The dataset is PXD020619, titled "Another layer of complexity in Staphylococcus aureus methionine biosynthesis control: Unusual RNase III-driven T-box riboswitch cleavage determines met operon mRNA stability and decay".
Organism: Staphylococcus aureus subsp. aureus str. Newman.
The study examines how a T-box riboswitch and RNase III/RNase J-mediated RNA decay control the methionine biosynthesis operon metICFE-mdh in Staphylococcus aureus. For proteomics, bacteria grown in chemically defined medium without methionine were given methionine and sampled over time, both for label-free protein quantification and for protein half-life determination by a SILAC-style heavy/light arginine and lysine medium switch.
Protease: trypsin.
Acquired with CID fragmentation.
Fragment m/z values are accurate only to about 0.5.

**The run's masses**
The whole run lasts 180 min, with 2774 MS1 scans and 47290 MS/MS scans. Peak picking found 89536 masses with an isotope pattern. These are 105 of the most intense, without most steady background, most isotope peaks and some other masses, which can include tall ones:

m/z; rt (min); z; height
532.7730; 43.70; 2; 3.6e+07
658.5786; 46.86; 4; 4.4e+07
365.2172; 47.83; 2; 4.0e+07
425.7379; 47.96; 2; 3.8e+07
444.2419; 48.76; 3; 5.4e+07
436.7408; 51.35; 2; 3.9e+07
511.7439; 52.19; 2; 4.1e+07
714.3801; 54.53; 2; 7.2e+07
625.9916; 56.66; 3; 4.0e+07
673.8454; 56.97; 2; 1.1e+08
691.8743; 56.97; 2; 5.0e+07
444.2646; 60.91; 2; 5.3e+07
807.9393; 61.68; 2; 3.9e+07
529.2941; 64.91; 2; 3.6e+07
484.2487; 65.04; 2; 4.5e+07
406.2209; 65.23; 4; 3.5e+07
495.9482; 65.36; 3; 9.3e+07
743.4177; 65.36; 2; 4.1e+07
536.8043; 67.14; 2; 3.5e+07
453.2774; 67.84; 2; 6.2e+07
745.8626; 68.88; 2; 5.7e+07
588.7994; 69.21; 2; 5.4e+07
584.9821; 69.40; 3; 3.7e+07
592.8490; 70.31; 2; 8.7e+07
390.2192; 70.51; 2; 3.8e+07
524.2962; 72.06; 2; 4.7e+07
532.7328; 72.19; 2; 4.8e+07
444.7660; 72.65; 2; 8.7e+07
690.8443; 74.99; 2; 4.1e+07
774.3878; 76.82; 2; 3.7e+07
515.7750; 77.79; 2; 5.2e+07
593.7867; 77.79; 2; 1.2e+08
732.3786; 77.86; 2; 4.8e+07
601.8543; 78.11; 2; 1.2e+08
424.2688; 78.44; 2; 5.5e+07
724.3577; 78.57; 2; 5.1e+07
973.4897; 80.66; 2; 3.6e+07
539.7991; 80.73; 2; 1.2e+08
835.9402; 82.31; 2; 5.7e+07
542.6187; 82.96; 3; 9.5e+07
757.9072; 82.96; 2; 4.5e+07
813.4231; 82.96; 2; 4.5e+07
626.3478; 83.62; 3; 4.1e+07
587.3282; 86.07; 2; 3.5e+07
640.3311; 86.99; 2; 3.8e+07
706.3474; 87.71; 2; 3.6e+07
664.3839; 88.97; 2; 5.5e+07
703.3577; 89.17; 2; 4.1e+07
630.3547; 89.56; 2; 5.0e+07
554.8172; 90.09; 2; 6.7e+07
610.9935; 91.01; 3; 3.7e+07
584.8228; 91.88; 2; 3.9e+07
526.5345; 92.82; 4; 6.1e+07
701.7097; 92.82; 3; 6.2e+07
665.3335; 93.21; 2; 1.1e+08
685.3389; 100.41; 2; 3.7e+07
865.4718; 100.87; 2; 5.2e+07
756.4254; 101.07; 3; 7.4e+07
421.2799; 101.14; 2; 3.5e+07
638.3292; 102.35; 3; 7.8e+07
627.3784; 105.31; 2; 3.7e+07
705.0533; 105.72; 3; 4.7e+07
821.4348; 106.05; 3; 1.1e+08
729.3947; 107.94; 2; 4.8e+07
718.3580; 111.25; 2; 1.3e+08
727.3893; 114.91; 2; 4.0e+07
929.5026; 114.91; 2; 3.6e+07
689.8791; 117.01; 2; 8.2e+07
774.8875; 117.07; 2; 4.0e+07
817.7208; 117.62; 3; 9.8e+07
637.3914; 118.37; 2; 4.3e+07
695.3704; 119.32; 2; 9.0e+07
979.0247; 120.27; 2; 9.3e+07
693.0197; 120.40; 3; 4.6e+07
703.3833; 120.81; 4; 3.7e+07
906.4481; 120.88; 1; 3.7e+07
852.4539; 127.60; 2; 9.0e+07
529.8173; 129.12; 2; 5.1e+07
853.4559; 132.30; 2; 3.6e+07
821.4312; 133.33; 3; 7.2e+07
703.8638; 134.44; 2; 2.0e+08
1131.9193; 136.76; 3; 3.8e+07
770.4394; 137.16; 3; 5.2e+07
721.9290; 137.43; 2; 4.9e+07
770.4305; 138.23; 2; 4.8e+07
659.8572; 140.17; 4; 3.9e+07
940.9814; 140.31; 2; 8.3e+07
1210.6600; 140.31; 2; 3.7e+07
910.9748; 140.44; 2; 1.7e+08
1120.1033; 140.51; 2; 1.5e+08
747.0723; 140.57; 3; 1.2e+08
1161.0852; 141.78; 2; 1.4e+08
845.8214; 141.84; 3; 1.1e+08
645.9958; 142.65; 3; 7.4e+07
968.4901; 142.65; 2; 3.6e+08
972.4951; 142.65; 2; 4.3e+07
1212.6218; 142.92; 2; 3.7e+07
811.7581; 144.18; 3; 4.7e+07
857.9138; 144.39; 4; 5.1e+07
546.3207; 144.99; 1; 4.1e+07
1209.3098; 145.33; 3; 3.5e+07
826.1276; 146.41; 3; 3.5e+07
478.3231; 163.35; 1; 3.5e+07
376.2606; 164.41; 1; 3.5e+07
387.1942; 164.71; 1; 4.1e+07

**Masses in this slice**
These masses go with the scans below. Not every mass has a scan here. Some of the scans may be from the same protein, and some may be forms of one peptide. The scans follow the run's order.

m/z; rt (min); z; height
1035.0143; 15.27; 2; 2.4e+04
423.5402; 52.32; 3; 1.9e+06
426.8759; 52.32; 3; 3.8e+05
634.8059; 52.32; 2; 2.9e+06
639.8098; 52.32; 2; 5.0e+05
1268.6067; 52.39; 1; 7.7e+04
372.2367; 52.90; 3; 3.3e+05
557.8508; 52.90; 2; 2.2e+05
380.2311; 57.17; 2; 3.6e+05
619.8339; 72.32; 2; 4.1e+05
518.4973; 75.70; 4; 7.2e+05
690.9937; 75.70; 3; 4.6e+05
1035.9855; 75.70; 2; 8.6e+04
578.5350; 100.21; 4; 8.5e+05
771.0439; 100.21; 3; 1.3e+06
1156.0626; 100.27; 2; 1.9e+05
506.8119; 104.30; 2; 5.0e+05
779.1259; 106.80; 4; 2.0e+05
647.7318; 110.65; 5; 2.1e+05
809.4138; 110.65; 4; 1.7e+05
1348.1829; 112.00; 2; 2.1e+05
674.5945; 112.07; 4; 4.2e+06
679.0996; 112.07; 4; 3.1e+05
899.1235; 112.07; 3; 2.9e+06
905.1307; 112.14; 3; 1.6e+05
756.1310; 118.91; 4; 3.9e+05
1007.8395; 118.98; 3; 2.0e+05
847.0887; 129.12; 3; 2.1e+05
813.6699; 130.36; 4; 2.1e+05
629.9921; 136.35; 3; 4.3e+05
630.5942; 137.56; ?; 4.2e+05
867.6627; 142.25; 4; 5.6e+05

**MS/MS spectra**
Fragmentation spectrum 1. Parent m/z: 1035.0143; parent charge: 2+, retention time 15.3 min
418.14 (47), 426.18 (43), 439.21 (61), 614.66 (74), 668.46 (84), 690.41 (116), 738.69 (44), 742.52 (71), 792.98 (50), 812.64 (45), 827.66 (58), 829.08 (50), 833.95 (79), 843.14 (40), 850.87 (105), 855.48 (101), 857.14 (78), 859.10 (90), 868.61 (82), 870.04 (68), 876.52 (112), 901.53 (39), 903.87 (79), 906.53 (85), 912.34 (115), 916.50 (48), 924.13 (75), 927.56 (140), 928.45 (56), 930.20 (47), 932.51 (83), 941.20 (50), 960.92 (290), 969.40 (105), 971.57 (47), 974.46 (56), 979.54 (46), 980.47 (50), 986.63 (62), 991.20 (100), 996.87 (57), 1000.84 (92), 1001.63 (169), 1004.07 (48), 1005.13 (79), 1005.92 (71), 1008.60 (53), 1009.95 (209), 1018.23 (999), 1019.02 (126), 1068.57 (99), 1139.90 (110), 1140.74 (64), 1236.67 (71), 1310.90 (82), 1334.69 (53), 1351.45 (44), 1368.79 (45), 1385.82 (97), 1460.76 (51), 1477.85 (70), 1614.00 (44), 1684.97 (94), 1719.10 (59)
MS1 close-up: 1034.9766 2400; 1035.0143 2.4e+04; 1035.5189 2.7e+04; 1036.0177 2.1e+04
Peptide matches: unidentified

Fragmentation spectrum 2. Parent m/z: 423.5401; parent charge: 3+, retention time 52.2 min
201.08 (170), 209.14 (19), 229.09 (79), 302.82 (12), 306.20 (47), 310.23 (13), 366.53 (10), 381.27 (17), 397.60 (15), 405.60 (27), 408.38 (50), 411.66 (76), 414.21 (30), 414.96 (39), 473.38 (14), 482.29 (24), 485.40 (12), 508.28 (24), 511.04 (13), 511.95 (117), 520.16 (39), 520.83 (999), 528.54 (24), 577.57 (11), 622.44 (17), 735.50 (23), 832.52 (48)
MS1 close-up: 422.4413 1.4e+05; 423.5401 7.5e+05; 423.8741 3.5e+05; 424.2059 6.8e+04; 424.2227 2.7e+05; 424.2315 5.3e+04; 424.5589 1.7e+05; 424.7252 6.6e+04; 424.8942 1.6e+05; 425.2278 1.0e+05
Peptide matches:
1. DIAHPINSDMR - 99%
Ions assigned: 201.08: a2, 229.09: b2, 306.20: y2, 482.29: b9++, 508.28: y4, 511.95: y9-H2O++, 520.83: y9++, 735.50: y6, 832.52: y7

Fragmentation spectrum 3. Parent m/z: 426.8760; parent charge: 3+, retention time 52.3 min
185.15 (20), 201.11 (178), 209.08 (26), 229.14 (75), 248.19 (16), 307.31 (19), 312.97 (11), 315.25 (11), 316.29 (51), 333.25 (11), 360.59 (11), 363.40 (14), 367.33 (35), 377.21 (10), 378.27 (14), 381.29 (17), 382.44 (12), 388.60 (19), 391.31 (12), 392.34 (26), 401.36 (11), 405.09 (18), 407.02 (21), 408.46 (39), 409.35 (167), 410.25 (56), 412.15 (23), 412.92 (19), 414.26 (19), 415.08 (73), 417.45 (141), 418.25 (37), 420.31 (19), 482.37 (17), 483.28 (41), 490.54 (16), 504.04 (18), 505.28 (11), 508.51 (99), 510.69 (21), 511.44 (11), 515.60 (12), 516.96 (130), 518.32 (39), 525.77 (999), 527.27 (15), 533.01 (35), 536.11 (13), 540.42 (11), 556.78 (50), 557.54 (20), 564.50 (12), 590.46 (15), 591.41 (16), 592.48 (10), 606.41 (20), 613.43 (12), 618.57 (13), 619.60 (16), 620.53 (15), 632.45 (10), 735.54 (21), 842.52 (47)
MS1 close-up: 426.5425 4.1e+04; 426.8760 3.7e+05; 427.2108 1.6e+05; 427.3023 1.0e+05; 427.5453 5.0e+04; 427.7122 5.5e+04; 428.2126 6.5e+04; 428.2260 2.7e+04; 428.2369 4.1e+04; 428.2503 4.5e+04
Relative to scan 2, this peptide measures about 10.01 Da heavier. The peaks in common include scan 2's b2. Shifted by that mass, divided by the ion's charge: scan 2's y2 to 316.29, y4 to 518.32, y7 to 842.52, y9++ to 525.77.
Peptide matches:
1. DIAHPINSDMR[Label:13C(6)15N(4)] - 99%
Ions assigned: 185.15: y1, 201.11: a2, 229.14: b2, 316.29: y2, 409.35: a4, 516.96: y9-H2O++, 518.32: y4, 525.77: y9++, 842.52: y7

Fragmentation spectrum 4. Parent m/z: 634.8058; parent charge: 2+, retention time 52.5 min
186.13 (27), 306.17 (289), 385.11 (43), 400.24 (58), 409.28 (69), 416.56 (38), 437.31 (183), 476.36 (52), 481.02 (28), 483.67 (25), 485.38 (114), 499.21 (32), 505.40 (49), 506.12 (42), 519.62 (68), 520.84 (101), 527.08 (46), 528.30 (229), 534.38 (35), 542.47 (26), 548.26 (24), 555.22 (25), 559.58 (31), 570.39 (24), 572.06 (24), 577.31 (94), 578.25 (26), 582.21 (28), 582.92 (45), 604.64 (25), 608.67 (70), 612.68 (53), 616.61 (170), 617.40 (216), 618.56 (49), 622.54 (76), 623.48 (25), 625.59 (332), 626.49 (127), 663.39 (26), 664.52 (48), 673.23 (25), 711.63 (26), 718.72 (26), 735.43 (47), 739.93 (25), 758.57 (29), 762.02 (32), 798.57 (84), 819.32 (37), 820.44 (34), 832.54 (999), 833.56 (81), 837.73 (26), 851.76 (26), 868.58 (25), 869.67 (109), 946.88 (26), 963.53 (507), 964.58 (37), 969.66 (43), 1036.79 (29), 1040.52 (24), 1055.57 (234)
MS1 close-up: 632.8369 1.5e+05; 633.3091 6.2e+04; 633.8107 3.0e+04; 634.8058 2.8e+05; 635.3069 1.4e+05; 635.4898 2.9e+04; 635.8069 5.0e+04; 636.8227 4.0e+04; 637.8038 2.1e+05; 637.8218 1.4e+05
The same neutral mass as scan 2, in a different charge state and at about the same time. Recurring here: that scan's y2, y6, y7 and y9++.
Peptide matches:
1. DIAHPINSDMR - 99%
Ions assigned: 306.17: y2, 409.28: a4, 437.31: b4, 485.38: y8++, 520.84: y9++, 534.38: b5, 577.31: y10++, 625.59: parent-H2O++, 735.43: y6, 832.54: y7, 833.56: y7 M+1, 963.53: b9, 964.58: b9 M+1, 969.66: y8, 1040.52: y9

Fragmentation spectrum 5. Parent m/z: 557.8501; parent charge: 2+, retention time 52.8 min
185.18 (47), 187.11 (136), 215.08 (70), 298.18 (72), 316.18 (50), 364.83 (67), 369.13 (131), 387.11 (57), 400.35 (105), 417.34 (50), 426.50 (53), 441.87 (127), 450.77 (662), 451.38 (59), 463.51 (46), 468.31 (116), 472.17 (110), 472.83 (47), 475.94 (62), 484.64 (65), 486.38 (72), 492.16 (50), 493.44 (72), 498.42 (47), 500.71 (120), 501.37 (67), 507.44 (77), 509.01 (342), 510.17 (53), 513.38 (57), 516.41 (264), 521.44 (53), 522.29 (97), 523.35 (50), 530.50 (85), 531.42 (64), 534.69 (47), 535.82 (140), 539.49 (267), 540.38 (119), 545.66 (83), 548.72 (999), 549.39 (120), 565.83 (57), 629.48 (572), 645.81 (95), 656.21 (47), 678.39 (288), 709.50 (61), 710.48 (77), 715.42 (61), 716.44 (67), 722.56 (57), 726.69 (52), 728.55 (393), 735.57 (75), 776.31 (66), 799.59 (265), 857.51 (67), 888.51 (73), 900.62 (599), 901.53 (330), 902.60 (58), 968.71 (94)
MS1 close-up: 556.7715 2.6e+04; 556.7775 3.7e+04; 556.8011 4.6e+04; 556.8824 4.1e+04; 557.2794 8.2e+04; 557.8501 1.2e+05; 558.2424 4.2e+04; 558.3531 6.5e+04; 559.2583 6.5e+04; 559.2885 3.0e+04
Peptide matches:
1. TLTAVLNVRK - 99%
Ions assigned: 187.11: a2, 298.18: b3-H2O, 316.18: b3, 364.83: y6++, 400.35: y7++, 441.87: y8-H2O++, 450.77: y8++, 468.31: b5-H2O, 486.38: b5, 507.44: y9++, 516.41: y4, 548.72: parent-H2O++, 629.48: y5, 728.55: y6, 799.59: y7, 900.62: y8, 901.53: y8 M+1, 968.71: b9

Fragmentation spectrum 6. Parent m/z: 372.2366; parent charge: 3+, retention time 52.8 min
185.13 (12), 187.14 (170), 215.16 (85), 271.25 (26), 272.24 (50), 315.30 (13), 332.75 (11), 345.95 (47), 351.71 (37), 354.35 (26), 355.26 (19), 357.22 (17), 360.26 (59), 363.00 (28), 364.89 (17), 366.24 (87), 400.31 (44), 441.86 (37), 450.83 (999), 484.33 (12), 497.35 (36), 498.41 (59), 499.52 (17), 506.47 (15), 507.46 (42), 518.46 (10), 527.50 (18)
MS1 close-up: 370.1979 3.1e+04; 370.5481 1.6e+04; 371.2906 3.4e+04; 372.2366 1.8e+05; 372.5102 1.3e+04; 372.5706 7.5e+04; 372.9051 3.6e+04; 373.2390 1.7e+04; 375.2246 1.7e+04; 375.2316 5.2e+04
The same neutral mass as scan 5, in a different charge state and at about the same time. Recurring here: that scan's y7++, y8++ and y9++.
Peptide matches:
1. TLTAVLNVRK - 99%
Ions assigned: 187.14: a2, 215.16: b2, 366.24: parent-H2O+++, 400.31: y7++, 450.83: y8++, 507.46: y9++

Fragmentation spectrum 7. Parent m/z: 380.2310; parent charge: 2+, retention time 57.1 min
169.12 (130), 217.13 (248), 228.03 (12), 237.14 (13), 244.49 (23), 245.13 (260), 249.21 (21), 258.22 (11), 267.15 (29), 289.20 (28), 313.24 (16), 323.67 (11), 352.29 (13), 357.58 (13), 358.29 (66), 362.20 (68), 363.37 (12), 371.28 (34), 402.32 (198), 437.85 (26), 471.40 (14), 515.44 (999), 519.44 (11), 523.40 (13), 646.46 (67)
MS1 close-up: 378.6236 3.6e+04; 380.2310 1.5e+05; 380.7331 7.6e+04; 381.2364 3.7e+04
Peptide matches: unidentified

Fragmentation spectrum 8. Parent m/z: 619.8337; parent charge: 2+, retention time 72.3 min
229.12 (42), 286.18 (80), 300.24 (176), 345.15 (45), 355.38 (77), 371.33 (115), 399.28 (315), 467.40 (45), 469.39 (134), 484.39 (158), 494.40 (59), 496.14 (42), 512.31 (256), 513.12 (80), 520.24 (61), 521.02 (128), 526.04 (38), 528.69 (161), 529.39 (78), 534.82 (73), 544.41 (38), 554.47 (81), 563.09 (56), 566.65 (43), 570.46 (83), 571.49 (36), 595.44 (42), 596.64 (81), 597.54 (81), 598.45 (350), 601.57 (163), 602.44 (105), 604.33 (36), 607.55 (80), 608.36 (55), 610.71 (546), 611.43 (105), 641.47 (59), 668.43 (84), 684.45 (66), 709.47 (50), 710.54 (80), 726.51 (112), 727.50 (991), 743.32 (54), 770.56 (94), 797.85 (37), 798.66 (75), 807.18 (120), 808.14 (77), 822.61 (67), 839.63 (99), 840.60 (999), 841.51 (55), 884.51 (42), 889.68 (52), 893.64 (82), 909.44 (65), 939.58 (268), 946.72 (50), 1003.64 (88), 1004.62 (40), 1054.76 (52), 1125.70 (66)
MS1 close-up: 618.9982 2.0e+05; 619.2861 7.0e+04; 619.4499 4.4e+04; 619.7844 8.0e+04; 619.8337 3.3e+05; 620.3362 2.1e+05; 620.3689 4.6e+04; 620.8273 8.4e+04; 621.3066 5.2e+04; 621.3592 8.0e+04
Peptide matches:
1. LGEVIEENGLR[Label:13C(6)15N(4)] - 99%
Ions assigned: 300.24: b3, 355.38: y3, 371.33: a4, 399.28: b4, 469.39: y4, 484.39: a5, 494.40: b5-H2O, 512.31: b5, 513.12: b5 M+1, 554.47: y10-H2O++, 598.45: y5, 610.71: parent-H2O++, 641.47: b6, 709.47: y6-H2O, 710.54: y6-NH3, 727.50: y6, 770.56: b7, 822.61: y7-H2O, 840.60: y7, 841.51: y7 M+1, 884.51: b8, 939.58: y8, 1054.76: b10, 1125.70: y10

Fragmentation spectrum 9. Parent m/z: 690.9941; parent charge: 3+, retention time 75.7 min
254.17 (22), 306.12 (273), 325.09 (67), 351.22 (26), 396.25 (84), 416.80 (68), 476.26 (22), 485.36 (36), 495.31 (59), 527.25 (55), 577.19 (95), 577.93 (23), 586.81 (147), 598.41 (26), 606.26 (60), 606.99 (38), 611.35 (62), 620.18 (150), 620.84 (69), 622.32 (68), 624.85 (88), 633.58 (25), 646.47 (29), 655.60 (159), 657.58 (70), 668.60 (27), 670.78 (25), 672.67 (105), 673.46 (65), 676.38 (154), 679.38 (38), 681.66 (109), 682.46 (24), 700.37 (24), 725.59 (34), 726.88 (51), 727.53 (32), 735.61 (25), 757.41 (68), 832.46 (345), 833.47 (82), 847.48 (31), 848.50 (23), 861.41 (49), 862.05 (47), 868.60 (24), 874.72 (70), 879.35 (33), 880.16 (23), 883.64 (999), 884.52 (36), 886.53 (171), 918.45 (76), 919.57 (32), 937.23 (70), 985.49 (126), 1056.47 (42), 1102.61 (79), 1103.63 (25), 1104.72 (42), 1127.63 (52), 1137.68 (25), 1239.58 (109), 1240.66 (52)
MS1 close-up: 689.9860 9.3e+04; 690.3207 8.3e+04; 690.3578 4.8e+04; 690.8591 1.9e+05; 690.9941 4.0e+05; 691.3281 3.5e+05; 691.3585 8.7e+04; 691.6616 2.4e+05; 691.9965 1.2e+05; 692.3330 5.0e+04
Compared with scan 2, the neutral mass is about 802.36 Da heavier. Recurring here: that scan's y2 and y7. Shifted by that mass, divided by the ion's charge: that scan's b9++ to 883.64 (b16++ here).
Peptide matches:
1. TPDGEFRDIAHPINSDMR - 99%
Ions assigned: 306.12: y2, 577.19: y10++, 586.81: y15+++, 620.18: b11++, 622.32: y5, 725.59: b13++, 832.46: y7, 833.47: y7 M+1, 883.64: b16++, 918.45: b8, 919.57: b8 M+1, 937.23: y16++, 985.49: y17++, 1102.61: b10, 1103.63: b10 M+1, 1239.58: b11, 1240.66: b11 M+1

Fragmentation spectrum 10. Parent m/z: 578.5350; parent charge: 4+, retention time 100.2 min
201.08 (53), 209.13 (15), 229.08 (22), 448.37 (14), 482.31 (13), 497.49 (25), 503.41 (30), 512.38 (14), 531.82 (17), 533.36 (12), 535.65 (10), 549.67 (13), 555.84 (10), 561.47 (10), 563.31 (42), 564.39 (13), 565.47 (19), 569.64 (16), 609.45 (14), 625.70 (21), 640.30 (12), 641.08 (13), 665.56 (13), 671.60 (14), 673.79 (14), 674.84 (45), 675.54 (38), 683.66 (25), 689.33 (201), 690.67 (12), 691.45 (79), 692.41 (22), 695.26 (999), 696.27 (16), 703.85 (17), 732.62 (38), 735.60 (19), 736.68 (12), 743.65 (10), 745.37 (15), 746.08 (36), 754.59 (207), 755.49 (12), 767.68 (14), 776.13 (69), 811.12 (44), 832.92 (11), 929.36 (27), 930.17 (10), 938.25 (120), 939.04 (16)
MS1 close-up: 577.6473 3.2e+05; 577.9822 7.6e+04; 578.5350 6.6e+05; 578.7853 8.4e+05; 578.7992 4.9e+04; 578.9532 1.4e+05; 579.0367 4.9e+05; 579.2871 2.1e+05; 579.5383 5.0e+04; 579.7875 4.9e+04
Peptide matches:
1. DIAHPINSDMRQEIQDAVMK - 99%
Ions assigned: 201.08: a2, 229.08: b2, 503.41: b13+++, 563.31: y5, 564.39: y5 M+1, 674.84: y11++, 691.45: y6, 692.41: y6 M+1, 695.26: y18+++, 754.59: b13++, 776.13: y13++, 811.12: b14++, 938.25: y16++

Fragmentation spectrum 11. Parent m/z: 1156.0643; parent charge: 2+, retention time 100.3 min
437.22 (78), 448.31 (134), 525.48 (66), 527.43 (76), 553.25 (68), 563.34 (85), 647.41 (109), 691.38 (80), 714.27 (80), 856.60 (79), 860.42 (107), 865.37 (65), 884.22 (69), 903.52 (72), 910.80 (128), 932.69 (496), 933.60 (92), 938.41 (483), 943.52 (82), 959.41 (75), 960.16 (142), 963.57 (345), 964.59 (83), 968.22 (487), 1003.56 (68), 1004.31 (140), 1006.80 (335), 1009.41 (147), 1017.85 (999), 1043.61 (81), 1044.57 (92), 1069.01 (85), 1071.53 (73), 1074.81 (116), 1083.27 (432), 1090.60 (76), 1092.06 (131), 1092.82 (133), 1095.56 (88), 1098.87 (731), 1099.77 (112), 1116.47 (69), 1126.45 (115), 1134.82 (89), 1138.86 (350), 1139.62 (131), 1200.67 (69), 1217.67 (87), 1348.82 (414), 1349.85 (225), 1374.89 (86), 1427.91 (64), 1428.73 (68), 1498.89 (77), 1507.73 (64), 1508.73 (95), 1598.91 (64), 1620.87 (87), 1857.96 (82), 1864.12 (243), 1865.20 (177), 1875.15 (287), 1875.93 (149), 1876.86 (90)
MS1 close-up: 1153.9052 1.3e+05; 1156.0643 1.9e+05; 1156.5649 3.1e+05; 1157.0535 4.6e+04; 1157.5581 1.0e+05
Same neutral mass as scan 10, in a different charge state and at about the same time. Recurring here: scan 10's y5, y6 and y16++.
Peptide matches:
1. DIAHPINSDMRQEIQDAVMK - 99%
Ions assigned: 437.22: b4, 448.31: y4, 563.34: y5, 647.41: b6, 691.38: y6, 932.69: b16++, 938.41: y16++, 963.57: b9, 964.59: b9 M+1, 968.22: b17++, 1006.80: y17++, 1017.85: b18++, 1043.61: y9-H2O, 1044.57: y9-NH3, 1083.27: b19++, 1098.87: y19++, 1200.67: y10-NH3, 1217.67: y10, 1348.82: y11, 1349.85: y11 M+1, 1507.73: b13, 1620.87: b14, 1857.96: y16-NH3, 1864.12: b16, 1865.20: b16 M+1, 1875.15: y16

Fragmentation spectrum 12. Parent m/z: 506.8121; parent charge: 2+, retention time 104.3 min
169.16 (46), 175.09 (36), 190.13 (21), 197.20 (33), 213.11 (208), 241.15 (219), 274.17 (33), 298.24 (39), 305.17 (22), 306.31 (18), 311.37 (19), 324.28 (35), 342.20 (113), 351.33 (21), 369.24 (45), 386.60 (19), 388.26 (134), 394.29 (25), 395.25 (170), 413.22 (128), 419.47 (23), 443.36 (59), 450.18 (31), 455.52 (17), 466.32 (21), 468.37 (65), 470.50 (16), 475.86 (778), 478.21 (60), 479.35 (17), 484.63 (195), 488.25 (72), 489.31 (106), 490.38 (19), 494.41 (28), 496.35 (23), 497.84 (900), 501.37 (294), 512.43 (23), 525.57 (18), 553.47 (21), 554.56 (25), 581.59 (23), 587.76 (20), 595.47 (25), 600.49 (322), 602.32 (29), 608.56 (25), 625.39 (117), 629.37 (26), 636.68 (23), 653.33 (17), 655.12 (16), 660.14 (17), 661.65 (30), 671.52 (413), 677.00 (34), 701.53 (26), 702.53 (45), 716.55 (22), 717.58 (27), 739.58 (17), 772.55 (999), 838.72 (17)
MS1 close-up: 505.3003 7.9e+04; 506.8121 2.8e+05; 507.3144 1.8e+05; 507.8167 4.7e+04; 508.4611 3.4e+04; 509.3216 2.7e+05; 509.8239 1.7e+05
Peptide matches:
1. [Delta:H(2)C(2)]-TLTAVLNVR - 85%
Ions assigned: 175.09: y1, 213.11: a2, 241.15: b2, 274.17: y2, 324.28: b3-H2O, 342.20: b3, 388.26: y3, 395.25: b4-H2O, 413.22: b4, 443.36: y8++, 497.84: parent-H2O++, 501.37: y4, 512.43: b5, 600.49: y5, 625.39: b6, 671.52: y6, 772.55: y7

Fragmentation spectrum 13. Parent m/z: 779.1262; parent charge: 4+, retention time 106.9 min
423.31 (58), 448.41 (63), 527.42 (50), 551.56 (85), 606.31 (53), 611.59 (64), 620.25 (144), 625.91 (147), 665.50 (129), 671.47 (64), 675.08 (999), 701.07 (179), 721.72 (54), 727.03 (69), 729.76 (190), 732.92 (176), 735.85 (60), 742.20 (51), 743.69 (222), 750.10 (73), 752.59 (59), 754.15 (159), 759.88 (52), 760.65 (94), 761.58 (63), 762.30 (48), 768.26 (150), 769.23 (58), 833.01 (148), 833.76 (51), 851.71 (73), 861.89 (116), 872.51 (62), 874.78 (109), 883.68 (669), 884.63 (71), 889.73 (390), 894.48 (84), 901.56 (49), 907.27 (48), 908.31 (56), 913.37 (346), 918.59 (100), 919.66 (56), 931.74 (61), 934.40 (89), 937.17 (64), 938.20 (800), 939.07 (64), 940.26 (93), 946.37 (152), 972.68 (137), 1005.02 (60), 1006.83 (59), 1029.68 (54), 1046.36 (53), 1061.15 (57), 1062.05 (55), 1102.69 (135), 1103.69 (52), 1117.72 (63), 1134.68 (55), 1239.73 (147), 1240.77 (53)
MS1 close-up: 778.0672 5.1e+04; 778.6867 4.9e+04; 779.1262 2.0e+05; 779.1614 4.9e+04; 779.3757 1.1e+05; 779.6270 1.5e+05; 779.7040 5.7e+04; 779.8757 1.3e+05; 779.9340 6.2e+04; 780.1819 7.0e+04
Compared with scan 11, the neutral mass is about 802.36 Da heavier. Shared peaks include that scan's y4, y16++ and y17++. Shifted by that mass: that scan's b4 to 1239.73 (b11 here).
Peptide matches:
1. TPDGEFRDIAHPINSDMRQEIQDAVMK - 99%
Ions assigned: 448.41: y4, 625.91: y16+++, 675.08: y11++, 833.01: y14++, 874.78: b16-H2O++, 883.68: b16++, 889.73: y15++, 901.56: b8-NH3, 913.37: b24+++, 918.59: b8, 919.66: b8 M+1, 934.40: y24+++, 938.20: y16++, 946.37: b25+++, 972.68: y25+++, 1006.83: y17++, 1102.69: b10, 1103.69: b10 M+1, 1239.73: b11, 1240.77: b11 M+1

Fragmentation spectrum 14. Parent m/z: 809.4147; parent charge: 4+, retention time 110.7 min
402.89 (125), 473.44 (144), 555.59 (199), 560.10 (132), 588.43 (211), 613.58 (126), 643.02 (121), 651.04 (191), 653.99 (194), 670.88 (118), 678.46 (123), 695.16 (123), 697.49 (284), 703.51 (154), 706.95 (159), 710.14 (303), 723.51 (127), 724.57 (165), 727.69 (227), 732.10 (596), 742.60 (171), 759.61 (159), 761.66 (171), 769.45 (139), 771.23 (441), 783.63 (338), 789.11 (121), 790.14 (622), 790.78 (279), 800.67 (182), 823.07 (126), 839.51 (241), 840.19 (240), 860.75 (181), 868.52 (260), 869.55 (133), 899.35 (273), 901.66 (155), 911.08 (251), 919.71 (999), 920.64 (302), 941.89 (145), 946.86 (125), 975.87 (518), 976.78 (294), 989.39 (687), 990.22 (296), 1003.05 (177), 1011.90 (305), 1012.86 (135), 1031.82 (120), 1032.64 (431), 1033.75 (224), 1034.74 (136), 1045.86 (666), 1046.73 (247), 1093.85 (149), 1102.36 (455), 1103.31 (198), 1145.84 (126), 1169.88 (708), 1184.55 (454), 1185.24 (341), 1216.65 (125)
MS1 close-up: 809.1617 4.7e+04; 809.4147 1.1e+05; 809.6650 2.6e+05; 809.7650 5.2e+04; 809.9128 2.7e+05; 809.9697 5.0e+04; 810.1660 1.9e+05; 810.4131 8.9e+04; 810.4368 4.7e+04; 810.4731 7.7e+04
Peptide matches:
1. YFTKNDVPTFAIC[Carbamidomethyl]HGPQILIDTDDLKGR - 99%
Ions assigned: 402.89: y7++, 473.44: y4, 588.43: y5, 613.58: y16+++, 643.02: b11++, 703.51: y6, 742.60: y13++, 769.45: b6, 771.23: y14++, 790.14: y21+++, 823.07: y22+++, 868.52: b7, 869.55: b7 M+1, 919.71: y16++ or y8, 975.87: y26+++ or y17++, 989.39: b17++, 1011.90: y18++, 1032.64: y9, 1033.75: y9 M+1, 1045.86: b18++, 1102.36: b19++, 1145.84: y10, 1184.55: y21++

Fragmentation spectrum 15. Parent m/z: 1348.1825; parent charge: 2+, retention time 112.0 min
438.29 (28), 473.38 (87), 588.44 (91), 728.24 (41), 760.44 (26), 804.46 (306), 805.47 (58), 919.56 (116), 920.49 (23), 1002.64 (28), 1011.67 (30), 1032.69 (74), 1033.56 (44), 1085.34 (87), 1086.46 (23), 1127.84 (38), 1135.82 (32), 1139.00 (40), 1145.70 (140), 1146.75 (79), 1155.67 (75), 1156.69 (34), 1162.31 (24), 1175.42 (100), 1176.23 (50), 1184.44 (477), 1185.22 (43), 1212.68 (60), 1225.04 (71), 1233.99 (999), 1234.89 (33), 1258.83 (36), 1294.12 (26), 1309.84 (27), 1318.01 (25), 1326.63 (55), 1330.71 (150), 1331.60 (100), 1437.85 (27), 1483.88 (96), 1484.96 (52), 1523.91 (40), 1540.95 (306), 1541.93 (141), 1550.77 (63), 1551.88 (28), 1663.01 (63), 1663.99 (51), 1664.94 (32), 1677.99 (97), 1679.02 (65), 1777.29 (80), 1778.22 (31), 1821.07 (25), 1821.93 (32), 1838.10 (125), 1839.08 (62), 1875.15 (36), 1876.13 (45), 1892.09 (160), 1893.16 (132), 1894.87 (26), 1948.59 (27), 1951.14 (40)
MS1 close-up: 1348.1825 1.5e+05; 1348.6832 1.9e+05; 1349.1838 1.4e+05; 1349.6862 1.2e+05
Against scan 14, this peptide measures about 539.28 Da lighter. Recurring here: that scan's y4, y5, y9, y10, y18++ and y21++.
Peptide matches:
1. NDVPTFAIC[Carbamidomethyl]HGPQILIDTDDLKGR - 99%
Ions assigned: 473.38: y4, 588.44: y5, 804.46: y7, 805.47: y7 M+1, 919.56: y8, 920.49: y8 M+1, 1002.64: y18-H2O++, 1011.67: y18++, 1032.69: y9, 1033.56: y9 M+1, 1085.34: y19++, 1135.82: y20++, 1145.70: y10, 1146.75: y10 M+1, 1155.67: b10, 1156.69: b10 M+1, 1175.42: y21-H2O++, 1184.44: y21++, 1212.68: b11, 1233.99: y22++, 1258.83: y11, 1309.84: b12, 1437.85: b13, 1483.88: y13, 1484.96: y13 M+1, 1523.91: y14-NH3, 1540.95: y14, 1541.93: y14 M+1, 1550.77: b14, 1551.88: b14 M+1, 1677.99: y15, 1679.02: y15 M+1, 1821.07: y16-NH3, 1821.93: y16-NH3 M+1, 1838.10: y16, 1839.08: y16 M+1, 1875.15: b17-NH3, 1876.13: b17-NH3 M+1, 1892.09: b17, 1893.16: b17 M+1, 1951.14: y17

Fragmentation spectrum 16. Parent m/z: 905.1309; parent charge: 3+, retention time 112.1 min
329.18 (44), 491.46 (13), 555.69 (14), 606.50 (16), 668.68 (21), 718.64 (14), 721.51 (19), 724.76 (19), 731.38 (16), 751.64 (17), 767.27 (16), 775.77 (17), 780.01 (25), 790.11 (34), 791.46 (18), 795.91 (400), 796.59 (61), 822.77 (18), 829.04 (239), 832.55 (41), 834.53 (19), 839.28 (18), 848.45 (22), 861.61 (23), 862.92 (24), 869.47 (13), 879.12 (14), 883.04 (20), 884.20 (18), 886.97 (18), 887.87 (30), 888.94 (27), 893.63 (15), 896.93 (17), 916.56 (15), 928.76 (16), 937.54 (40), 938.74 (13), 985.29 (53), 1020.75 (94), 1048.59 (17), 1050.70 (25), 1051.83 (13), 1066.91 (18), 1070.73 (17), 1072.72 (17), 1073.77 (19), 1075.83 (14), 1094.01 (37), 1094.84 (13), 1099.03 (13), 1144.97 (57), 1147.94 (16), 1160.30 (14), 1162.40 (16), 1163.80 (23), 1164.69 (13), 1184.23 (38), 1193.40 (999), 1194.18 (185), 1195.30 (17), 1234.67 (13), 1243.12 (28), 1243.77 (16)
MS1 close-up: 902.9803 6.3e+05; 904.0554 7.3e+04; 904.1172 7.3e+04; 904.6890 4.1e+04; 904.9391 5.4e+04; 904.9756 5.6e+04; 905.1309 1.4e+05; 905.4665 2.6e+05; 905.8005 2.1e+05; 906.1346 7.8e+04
Relative to scan 15, this peptide measures about 18.02 Da heavier. Shifted by that mass, divided by the ion's charge: scan 15's y8 to 937.54, y9 to 1050.70, y10 to 1163.80, y18++ to 1020.75, y19++ to 1094.01.
Peptide matches:
1. NDVPTFAIC[Carbamidomethyl]HGPQILIDTDDLK[Label:13C(6)15N(2)]GR[Label:13C(6)15N(4)] - 99%
Ions assigned: 329.18: b3, 780.01: y14++, 795.91: y21+++, 829.04: y22+++, 832.55: b15++, 848.45: y15++, 937.54: y8, 985.29: y17++, 1020.75: y18++, 1050.70: y9, 1051.83: y9 M+1, 1094.01: y19++, 1144.97: y20++, 1163.80: y10, 1164.69: y10 M+1, 1184.23: y21-H2O++, 1193.40: y21++, 1243.12: y22++

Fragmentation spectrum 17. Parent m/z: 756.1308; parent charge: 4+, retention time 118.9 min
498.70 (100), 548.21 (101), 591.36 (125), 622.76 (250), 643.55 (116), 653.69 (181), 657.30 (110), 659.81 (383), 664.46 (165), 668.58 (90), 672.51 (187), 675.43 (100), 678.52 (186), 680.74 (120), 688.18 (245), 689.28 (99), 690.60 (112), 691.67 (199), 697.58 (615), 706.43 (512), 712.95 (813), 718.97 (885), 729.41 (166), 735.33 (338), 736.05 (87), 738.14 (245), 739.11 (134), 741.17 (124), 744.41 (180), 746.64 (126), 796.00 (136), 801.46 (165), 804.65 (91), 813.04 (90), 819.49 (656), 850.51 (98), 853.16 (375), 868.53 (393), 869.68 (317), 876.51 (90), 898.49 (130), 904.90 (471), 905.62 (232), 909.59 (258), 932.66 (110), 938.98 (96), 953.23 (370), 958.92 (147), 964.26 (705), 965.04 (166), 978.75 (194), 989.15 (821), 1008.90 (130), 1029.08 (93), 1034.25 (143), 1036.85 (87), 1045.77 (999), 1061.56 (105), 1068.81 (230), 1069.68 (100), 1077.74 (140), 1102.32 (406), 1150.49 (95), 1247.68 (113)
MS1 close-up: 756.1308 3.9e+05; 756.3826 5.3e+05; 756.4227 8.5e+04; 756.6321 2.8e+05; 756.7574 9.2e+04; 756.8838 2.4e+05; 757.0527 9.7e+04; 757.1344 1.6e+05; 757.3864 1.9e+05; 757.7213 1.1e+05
Compared with scan 14, this peptide measures about 213.14 Da lighter. The peaks in common include that scan's b7, b17++ and b19++. Moved by the same mass, divided by the ion's charge: scan 14's y9 to 819.49 (y7 here), y10 to 932.66 (y8 here), y21++ to 1077.74 (y19++ here), y21+++ to 718.97 (y19+++ here).
Peptide matches:
1. YFTKNDVPTFAIC[Carbamidomethyl]HGPQILIDTDDLK - 99%
Ions assigned: 591.36: y5, 659.81: b17+++, 697.58: b18+++, 706.43: y6, 718.97: y19+++, 735.33: b19+++, 801.46: y7-H2O, 813.04: y14++, 819.49: y7, 850.51: b7-H2O, 868.53: b7, 876.51: b15++, 904.90: y24+++ or y16++, 932.66: y8, 978.75: y17++, 989.15: b17++, 1029.08: y18++, 1045.77: y9 or b18++, 1077.74: y19++, 1102.32: b19++

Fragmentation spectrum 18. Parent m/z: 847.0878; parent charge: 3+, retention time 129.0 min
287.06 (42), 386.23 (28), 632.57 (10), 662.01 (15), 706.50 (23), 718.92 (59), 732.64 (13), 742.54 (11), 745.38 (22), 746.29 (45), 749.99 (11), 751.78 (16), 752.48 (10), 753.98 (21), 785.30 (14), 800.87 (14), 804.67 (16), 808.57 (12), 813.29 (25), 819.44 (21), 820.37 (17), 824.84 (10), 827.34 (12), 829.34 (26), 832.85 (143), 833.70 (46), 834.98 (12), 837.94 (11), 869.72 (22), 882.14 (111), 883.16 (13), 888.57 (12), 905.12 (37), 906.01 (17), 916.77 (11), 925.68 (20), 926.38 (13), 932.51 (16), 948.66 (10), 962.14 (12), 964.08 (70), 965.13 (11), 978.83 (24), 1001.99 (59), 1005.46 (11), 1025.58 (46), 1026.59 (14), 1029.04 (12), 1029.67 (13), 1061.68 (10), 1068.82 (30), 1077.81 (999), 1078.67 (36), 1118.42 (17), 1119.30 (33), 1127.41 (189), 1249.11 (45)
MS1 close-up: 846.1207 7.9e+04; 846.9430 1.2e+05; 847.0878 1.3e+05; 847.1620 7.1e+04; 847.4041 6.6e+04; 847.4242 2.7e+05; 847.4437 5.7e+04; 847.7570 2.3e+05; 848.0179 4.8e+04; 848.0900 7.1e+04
Relative to scan 17, the neutral mass is about 482.25 Da lighter. Recurring here: scan 17's y6, y7, y14++, y17++, y19++ and y19+++. Shifted by that mass: that scan's b7 to 386.23 (b3 here).
Peptide matches:
1. [Carbamidomethyl]-NDVPTFAIC[Carbamidomethyl]HGPQILIDTDDLK - 65%
2. ND[Carbamidomethyl]VPTFAIC[Carbamidomethyl]HGPQILIDTDDLK - 5%
Ions assigned (first sequence): 287.06: b2, 386.23: b3, 706.50: y6, 718.92: y19+++, 813.29: y14++, 819.44: y7, 869.72: y15++, 905.12: y16++, 978.83: y17++, 1025.58: b18++, 1077.81: y19++, 1127.41: y20++

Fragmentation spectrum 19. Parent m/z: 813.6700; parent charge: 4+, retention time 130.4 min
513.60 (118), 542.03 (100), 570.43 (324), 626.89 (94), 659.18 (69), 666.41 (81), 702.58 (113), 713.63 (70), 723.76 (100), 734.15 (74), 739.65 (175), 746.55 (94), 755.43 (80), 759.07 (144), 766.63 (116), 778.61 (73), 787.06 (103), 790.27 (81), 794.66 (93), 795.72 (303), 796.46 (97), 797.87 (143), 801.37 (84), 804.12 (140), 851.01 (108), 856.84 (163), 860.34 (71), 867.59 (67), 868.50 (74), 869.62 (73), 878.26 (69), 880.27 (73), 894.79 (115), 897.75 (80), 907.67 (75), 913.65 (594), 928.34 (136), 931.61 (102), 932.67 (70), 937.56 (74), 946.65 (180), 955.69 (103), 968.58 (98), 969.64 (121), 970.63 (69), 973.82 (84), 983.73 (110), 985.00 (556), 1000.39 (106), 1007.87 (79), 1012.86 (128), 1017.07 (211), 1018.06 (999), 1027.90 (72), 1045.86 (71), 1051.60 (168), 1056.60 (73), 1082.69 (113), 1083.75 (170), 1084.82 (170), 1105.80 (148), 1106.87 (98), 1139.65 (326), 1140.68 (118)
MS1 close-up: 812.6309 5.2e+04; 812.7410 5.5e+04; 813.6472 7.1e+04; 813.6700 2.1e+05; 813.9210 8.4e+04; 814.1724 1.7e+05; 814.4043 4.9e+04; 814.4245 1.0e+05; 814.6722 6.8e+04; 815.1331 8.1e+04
Peptide matches: no confident match

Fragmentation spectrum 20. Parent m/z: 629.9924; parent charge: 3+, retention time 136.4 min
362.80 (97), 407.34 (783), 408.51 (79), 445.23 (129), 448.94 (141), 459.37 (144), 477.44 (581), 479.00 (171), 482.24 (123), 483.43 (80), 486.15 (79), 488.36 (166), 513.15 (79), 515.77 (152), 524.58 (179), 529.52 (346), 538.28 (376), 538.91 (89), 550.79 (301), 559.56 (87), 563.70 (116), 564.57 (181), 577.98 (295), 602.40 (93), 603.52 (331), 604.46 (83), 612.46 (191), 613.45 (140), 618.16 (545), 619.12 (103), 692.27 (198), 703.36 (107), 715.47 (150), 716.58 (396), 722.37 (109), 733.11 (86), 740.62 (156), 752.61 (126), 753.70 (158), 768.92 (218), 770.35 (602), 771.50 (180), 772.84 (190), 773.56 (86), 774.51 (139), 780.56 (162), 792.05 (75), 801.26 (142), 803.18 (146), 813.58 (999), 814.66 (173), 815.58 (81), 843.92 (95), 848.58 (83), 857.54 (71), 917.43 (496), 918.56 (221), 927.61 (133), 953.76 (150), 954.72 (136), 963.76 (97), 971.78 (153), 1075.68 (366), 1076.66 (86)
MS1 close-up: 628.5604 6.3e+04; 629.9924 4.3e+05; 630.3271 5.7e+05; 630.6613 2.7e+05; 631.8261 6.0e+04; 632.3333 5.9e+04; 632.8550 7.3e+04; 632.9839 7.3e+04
Peptide matches:
1. TRYDSFFGTPLDSLLR - 99%
Ions assigned: 407.34: y7++, 459.37: b7++, 486.15: y9++, 488.36: y4, 529.52: b9-H2O++, 538.28: b9++, 603.52: y5, 604.46: y5 M+1, 716.58: y6, 770.35: b6, 771.50: b6 M+1, 792.05: b14-H2O++, 801.26: b14++, 813.58: y7, 814.66: y7 M+1, 857.54: b15++, 917.43: b7, 918.56: b7 M+1, 971.78: y9, 1075.68: b9, 1076.66: b9 M+1

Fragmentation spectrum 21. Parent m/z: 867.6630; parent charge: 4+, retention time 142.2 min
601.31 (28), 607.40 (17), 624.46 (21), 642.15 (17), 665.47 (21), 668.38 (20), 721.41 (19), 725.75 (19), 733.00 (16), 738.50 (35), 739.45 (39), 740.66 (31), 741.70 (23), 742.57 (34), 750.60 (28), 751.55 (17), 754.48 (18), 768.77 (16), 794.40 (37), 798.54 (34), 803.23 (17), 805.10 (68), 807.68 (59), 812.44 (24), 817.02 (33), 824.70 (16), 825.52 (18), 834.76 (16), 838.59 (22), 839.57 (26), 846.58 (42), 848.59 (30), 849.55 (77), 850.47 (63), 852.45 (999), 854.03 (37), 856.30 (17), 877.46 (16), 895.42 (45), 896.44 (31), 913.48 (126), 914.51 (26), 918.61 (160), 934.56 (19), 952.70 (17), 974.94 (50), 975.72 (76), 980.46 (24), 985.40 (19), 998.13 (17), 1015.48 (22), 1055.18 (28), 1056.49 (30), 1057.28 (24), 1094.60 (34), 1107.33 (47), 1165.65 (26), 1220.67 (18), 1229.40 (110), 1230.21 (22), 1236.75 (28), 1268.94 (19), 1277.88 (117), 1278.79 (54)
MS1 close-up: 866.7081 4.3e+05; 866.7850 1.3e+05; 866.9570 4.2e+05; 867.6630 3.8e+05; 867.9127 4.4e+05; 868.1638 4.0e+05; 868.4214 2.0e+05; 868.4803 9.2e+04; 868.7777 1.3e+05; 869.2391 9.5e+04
Peptide matches:
1. MHATNLGSTPPFTYLVQESYDVMALVHEC[Carbamidomethyl]R selected as M+1 - 90%
Ions assigned: 852.45: y21+++, 913.48: b9, 914.51: b9 M+1, 918.61: y15++, 974.94: y16++, 1015.48: y8, 1056.49: y17++, 1107.33: b11, 1229.40: y10, 1230.21: y10 M+1, 1277.88: y21++

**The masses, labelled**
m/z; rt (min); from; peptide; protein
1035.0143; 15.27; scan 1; no label; -
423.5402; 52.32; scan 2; DIAHPINSDMR; spoVG
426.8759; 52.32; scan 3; DIAHPINSDMR[Label:13C(6)15N(4)]; spoVG
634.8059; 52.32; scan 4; DIAHPINSDMR; spoVG
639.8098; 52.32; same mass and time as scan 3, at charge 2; DIAHPINSDMR[Label:13C(6)15N(4)]; spoVG
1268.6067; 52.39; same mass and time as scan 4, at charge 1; DIAHPINSDMR; spoVG
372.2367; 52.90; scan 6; TLTAVLNVRK; SAV1875
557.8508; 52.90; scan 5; TLTAVLNVRK; SAV1875
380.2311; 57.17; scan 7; no label; -
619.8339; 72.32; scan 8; LGEVIEENGLR[Label:13C(6)15N(4)]; mvaD
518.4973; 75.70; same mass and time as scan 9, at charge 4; TPDGEFRDIAHPINSDMR; spoVG
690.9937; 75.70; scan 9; TPDGEFRDIAHPINSDMR; spoVG
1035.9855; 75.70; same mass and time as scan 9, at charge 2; TPDGEFRDIAHPINSDMR; spoVG
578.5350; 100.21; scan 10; DIAHPINSDMRQEIQDAVMK; spoVG
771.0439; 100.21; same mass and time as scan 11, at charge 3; DIAHPINSDMRQEIQDAVMK; spoVG
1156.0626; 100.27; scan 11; DIAHPINSDMRQEIQDAVMK; spoVG
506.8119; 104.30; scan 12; [Delta:H(2)C(2)]-TLTAVLNVR; SAV1875
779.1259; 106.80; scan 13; TPDGEFRDIAHPINSDMRQEIQDAVMK; spoVG
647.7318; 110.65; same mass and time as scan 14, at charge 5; YFTKNDVPTFAIC[Carbamidomethyl]HGPQILIDTDDLKGR; SAV1875
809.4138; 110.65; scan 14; YFTKNDVPTFAIC[Carbamidomethyl]HGPQILIDTDDLKGR; SAV1875
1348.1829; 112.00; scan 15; NDVPTFAIC[Carbamidomethyl]HGPQILIDTDDLKGR; SAV1875
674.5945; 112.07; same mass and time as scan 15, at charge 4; NDVPTFAIC[Carbamidomethyl]HGPQILIDTDDLKGR; SAV1875
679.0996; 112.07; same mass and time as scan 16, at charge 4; NDVPTFAIC[Carbamidomethyl]HGPQILIDTDDLK[Label:13C(6)15N(2)]GR[Label:13C(6)15N(4)]; SAV1875
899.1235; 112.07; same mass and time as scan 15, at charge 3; NDVPTFAIC[Carbamidomethyl]HGPQILIDTDDLKGR; SAV1875
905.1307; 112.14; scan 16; NDVPTFAIC[Carbamidomethyl]HGPQILIDTDDLK[Label:13C(6)15N(2)]GR[Label:13C(6)15N(4)]; SAV1875
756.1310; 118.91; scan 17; YFTKNDVPTFAIC[Carbamidomethyl]HGPQILIDTDDLK; SAV1875
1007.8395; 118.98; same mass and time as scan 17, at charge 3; YFTKNDVPTFAIC[Carbamidomethyl]HGPQILIDTDDLK; SAV1875
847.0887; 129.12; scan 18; [Carbamidomethyl]-NDVPTFAIC[Carbamidomethyl]HGPQILIDTDDLK (uncertain); SAV1875, if the peptide is right
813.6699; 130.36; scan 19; no label; -
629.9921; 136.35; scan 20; TRYDSFFGTPLDSLLR; Isochorismatase family protein (A0A0H3K9A7)
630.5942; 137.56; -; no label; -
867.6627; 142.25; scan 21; MHATNLGSTPPFTYLVQESYDVMALVHEC[Carbamidomethyl]R selected as M+1; mvaD

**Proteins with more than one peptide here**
- Scans 2, 3, 4, 9, 10, 11 and 13: 4 peptides of Putative septation protein SpoVG (spoVG, A6QEF1). These scans cover residues 52-78 of its 100 residues.
- Scans 5, 6, 12, 14, 15, 16 and 17: 5 peptides of Uncharacterized protein SAV1875 (SAV1875, P0A0K0). These scans cover residues 93-130 of its 171 residues. Scan 18 may belong here too.
- Scans 8 and 21: 2 peptides of diphosphomevalonate decarboxylase (mvaD, A0A0H3K6I2). These scans cover residues 232-272 of its 327 residues.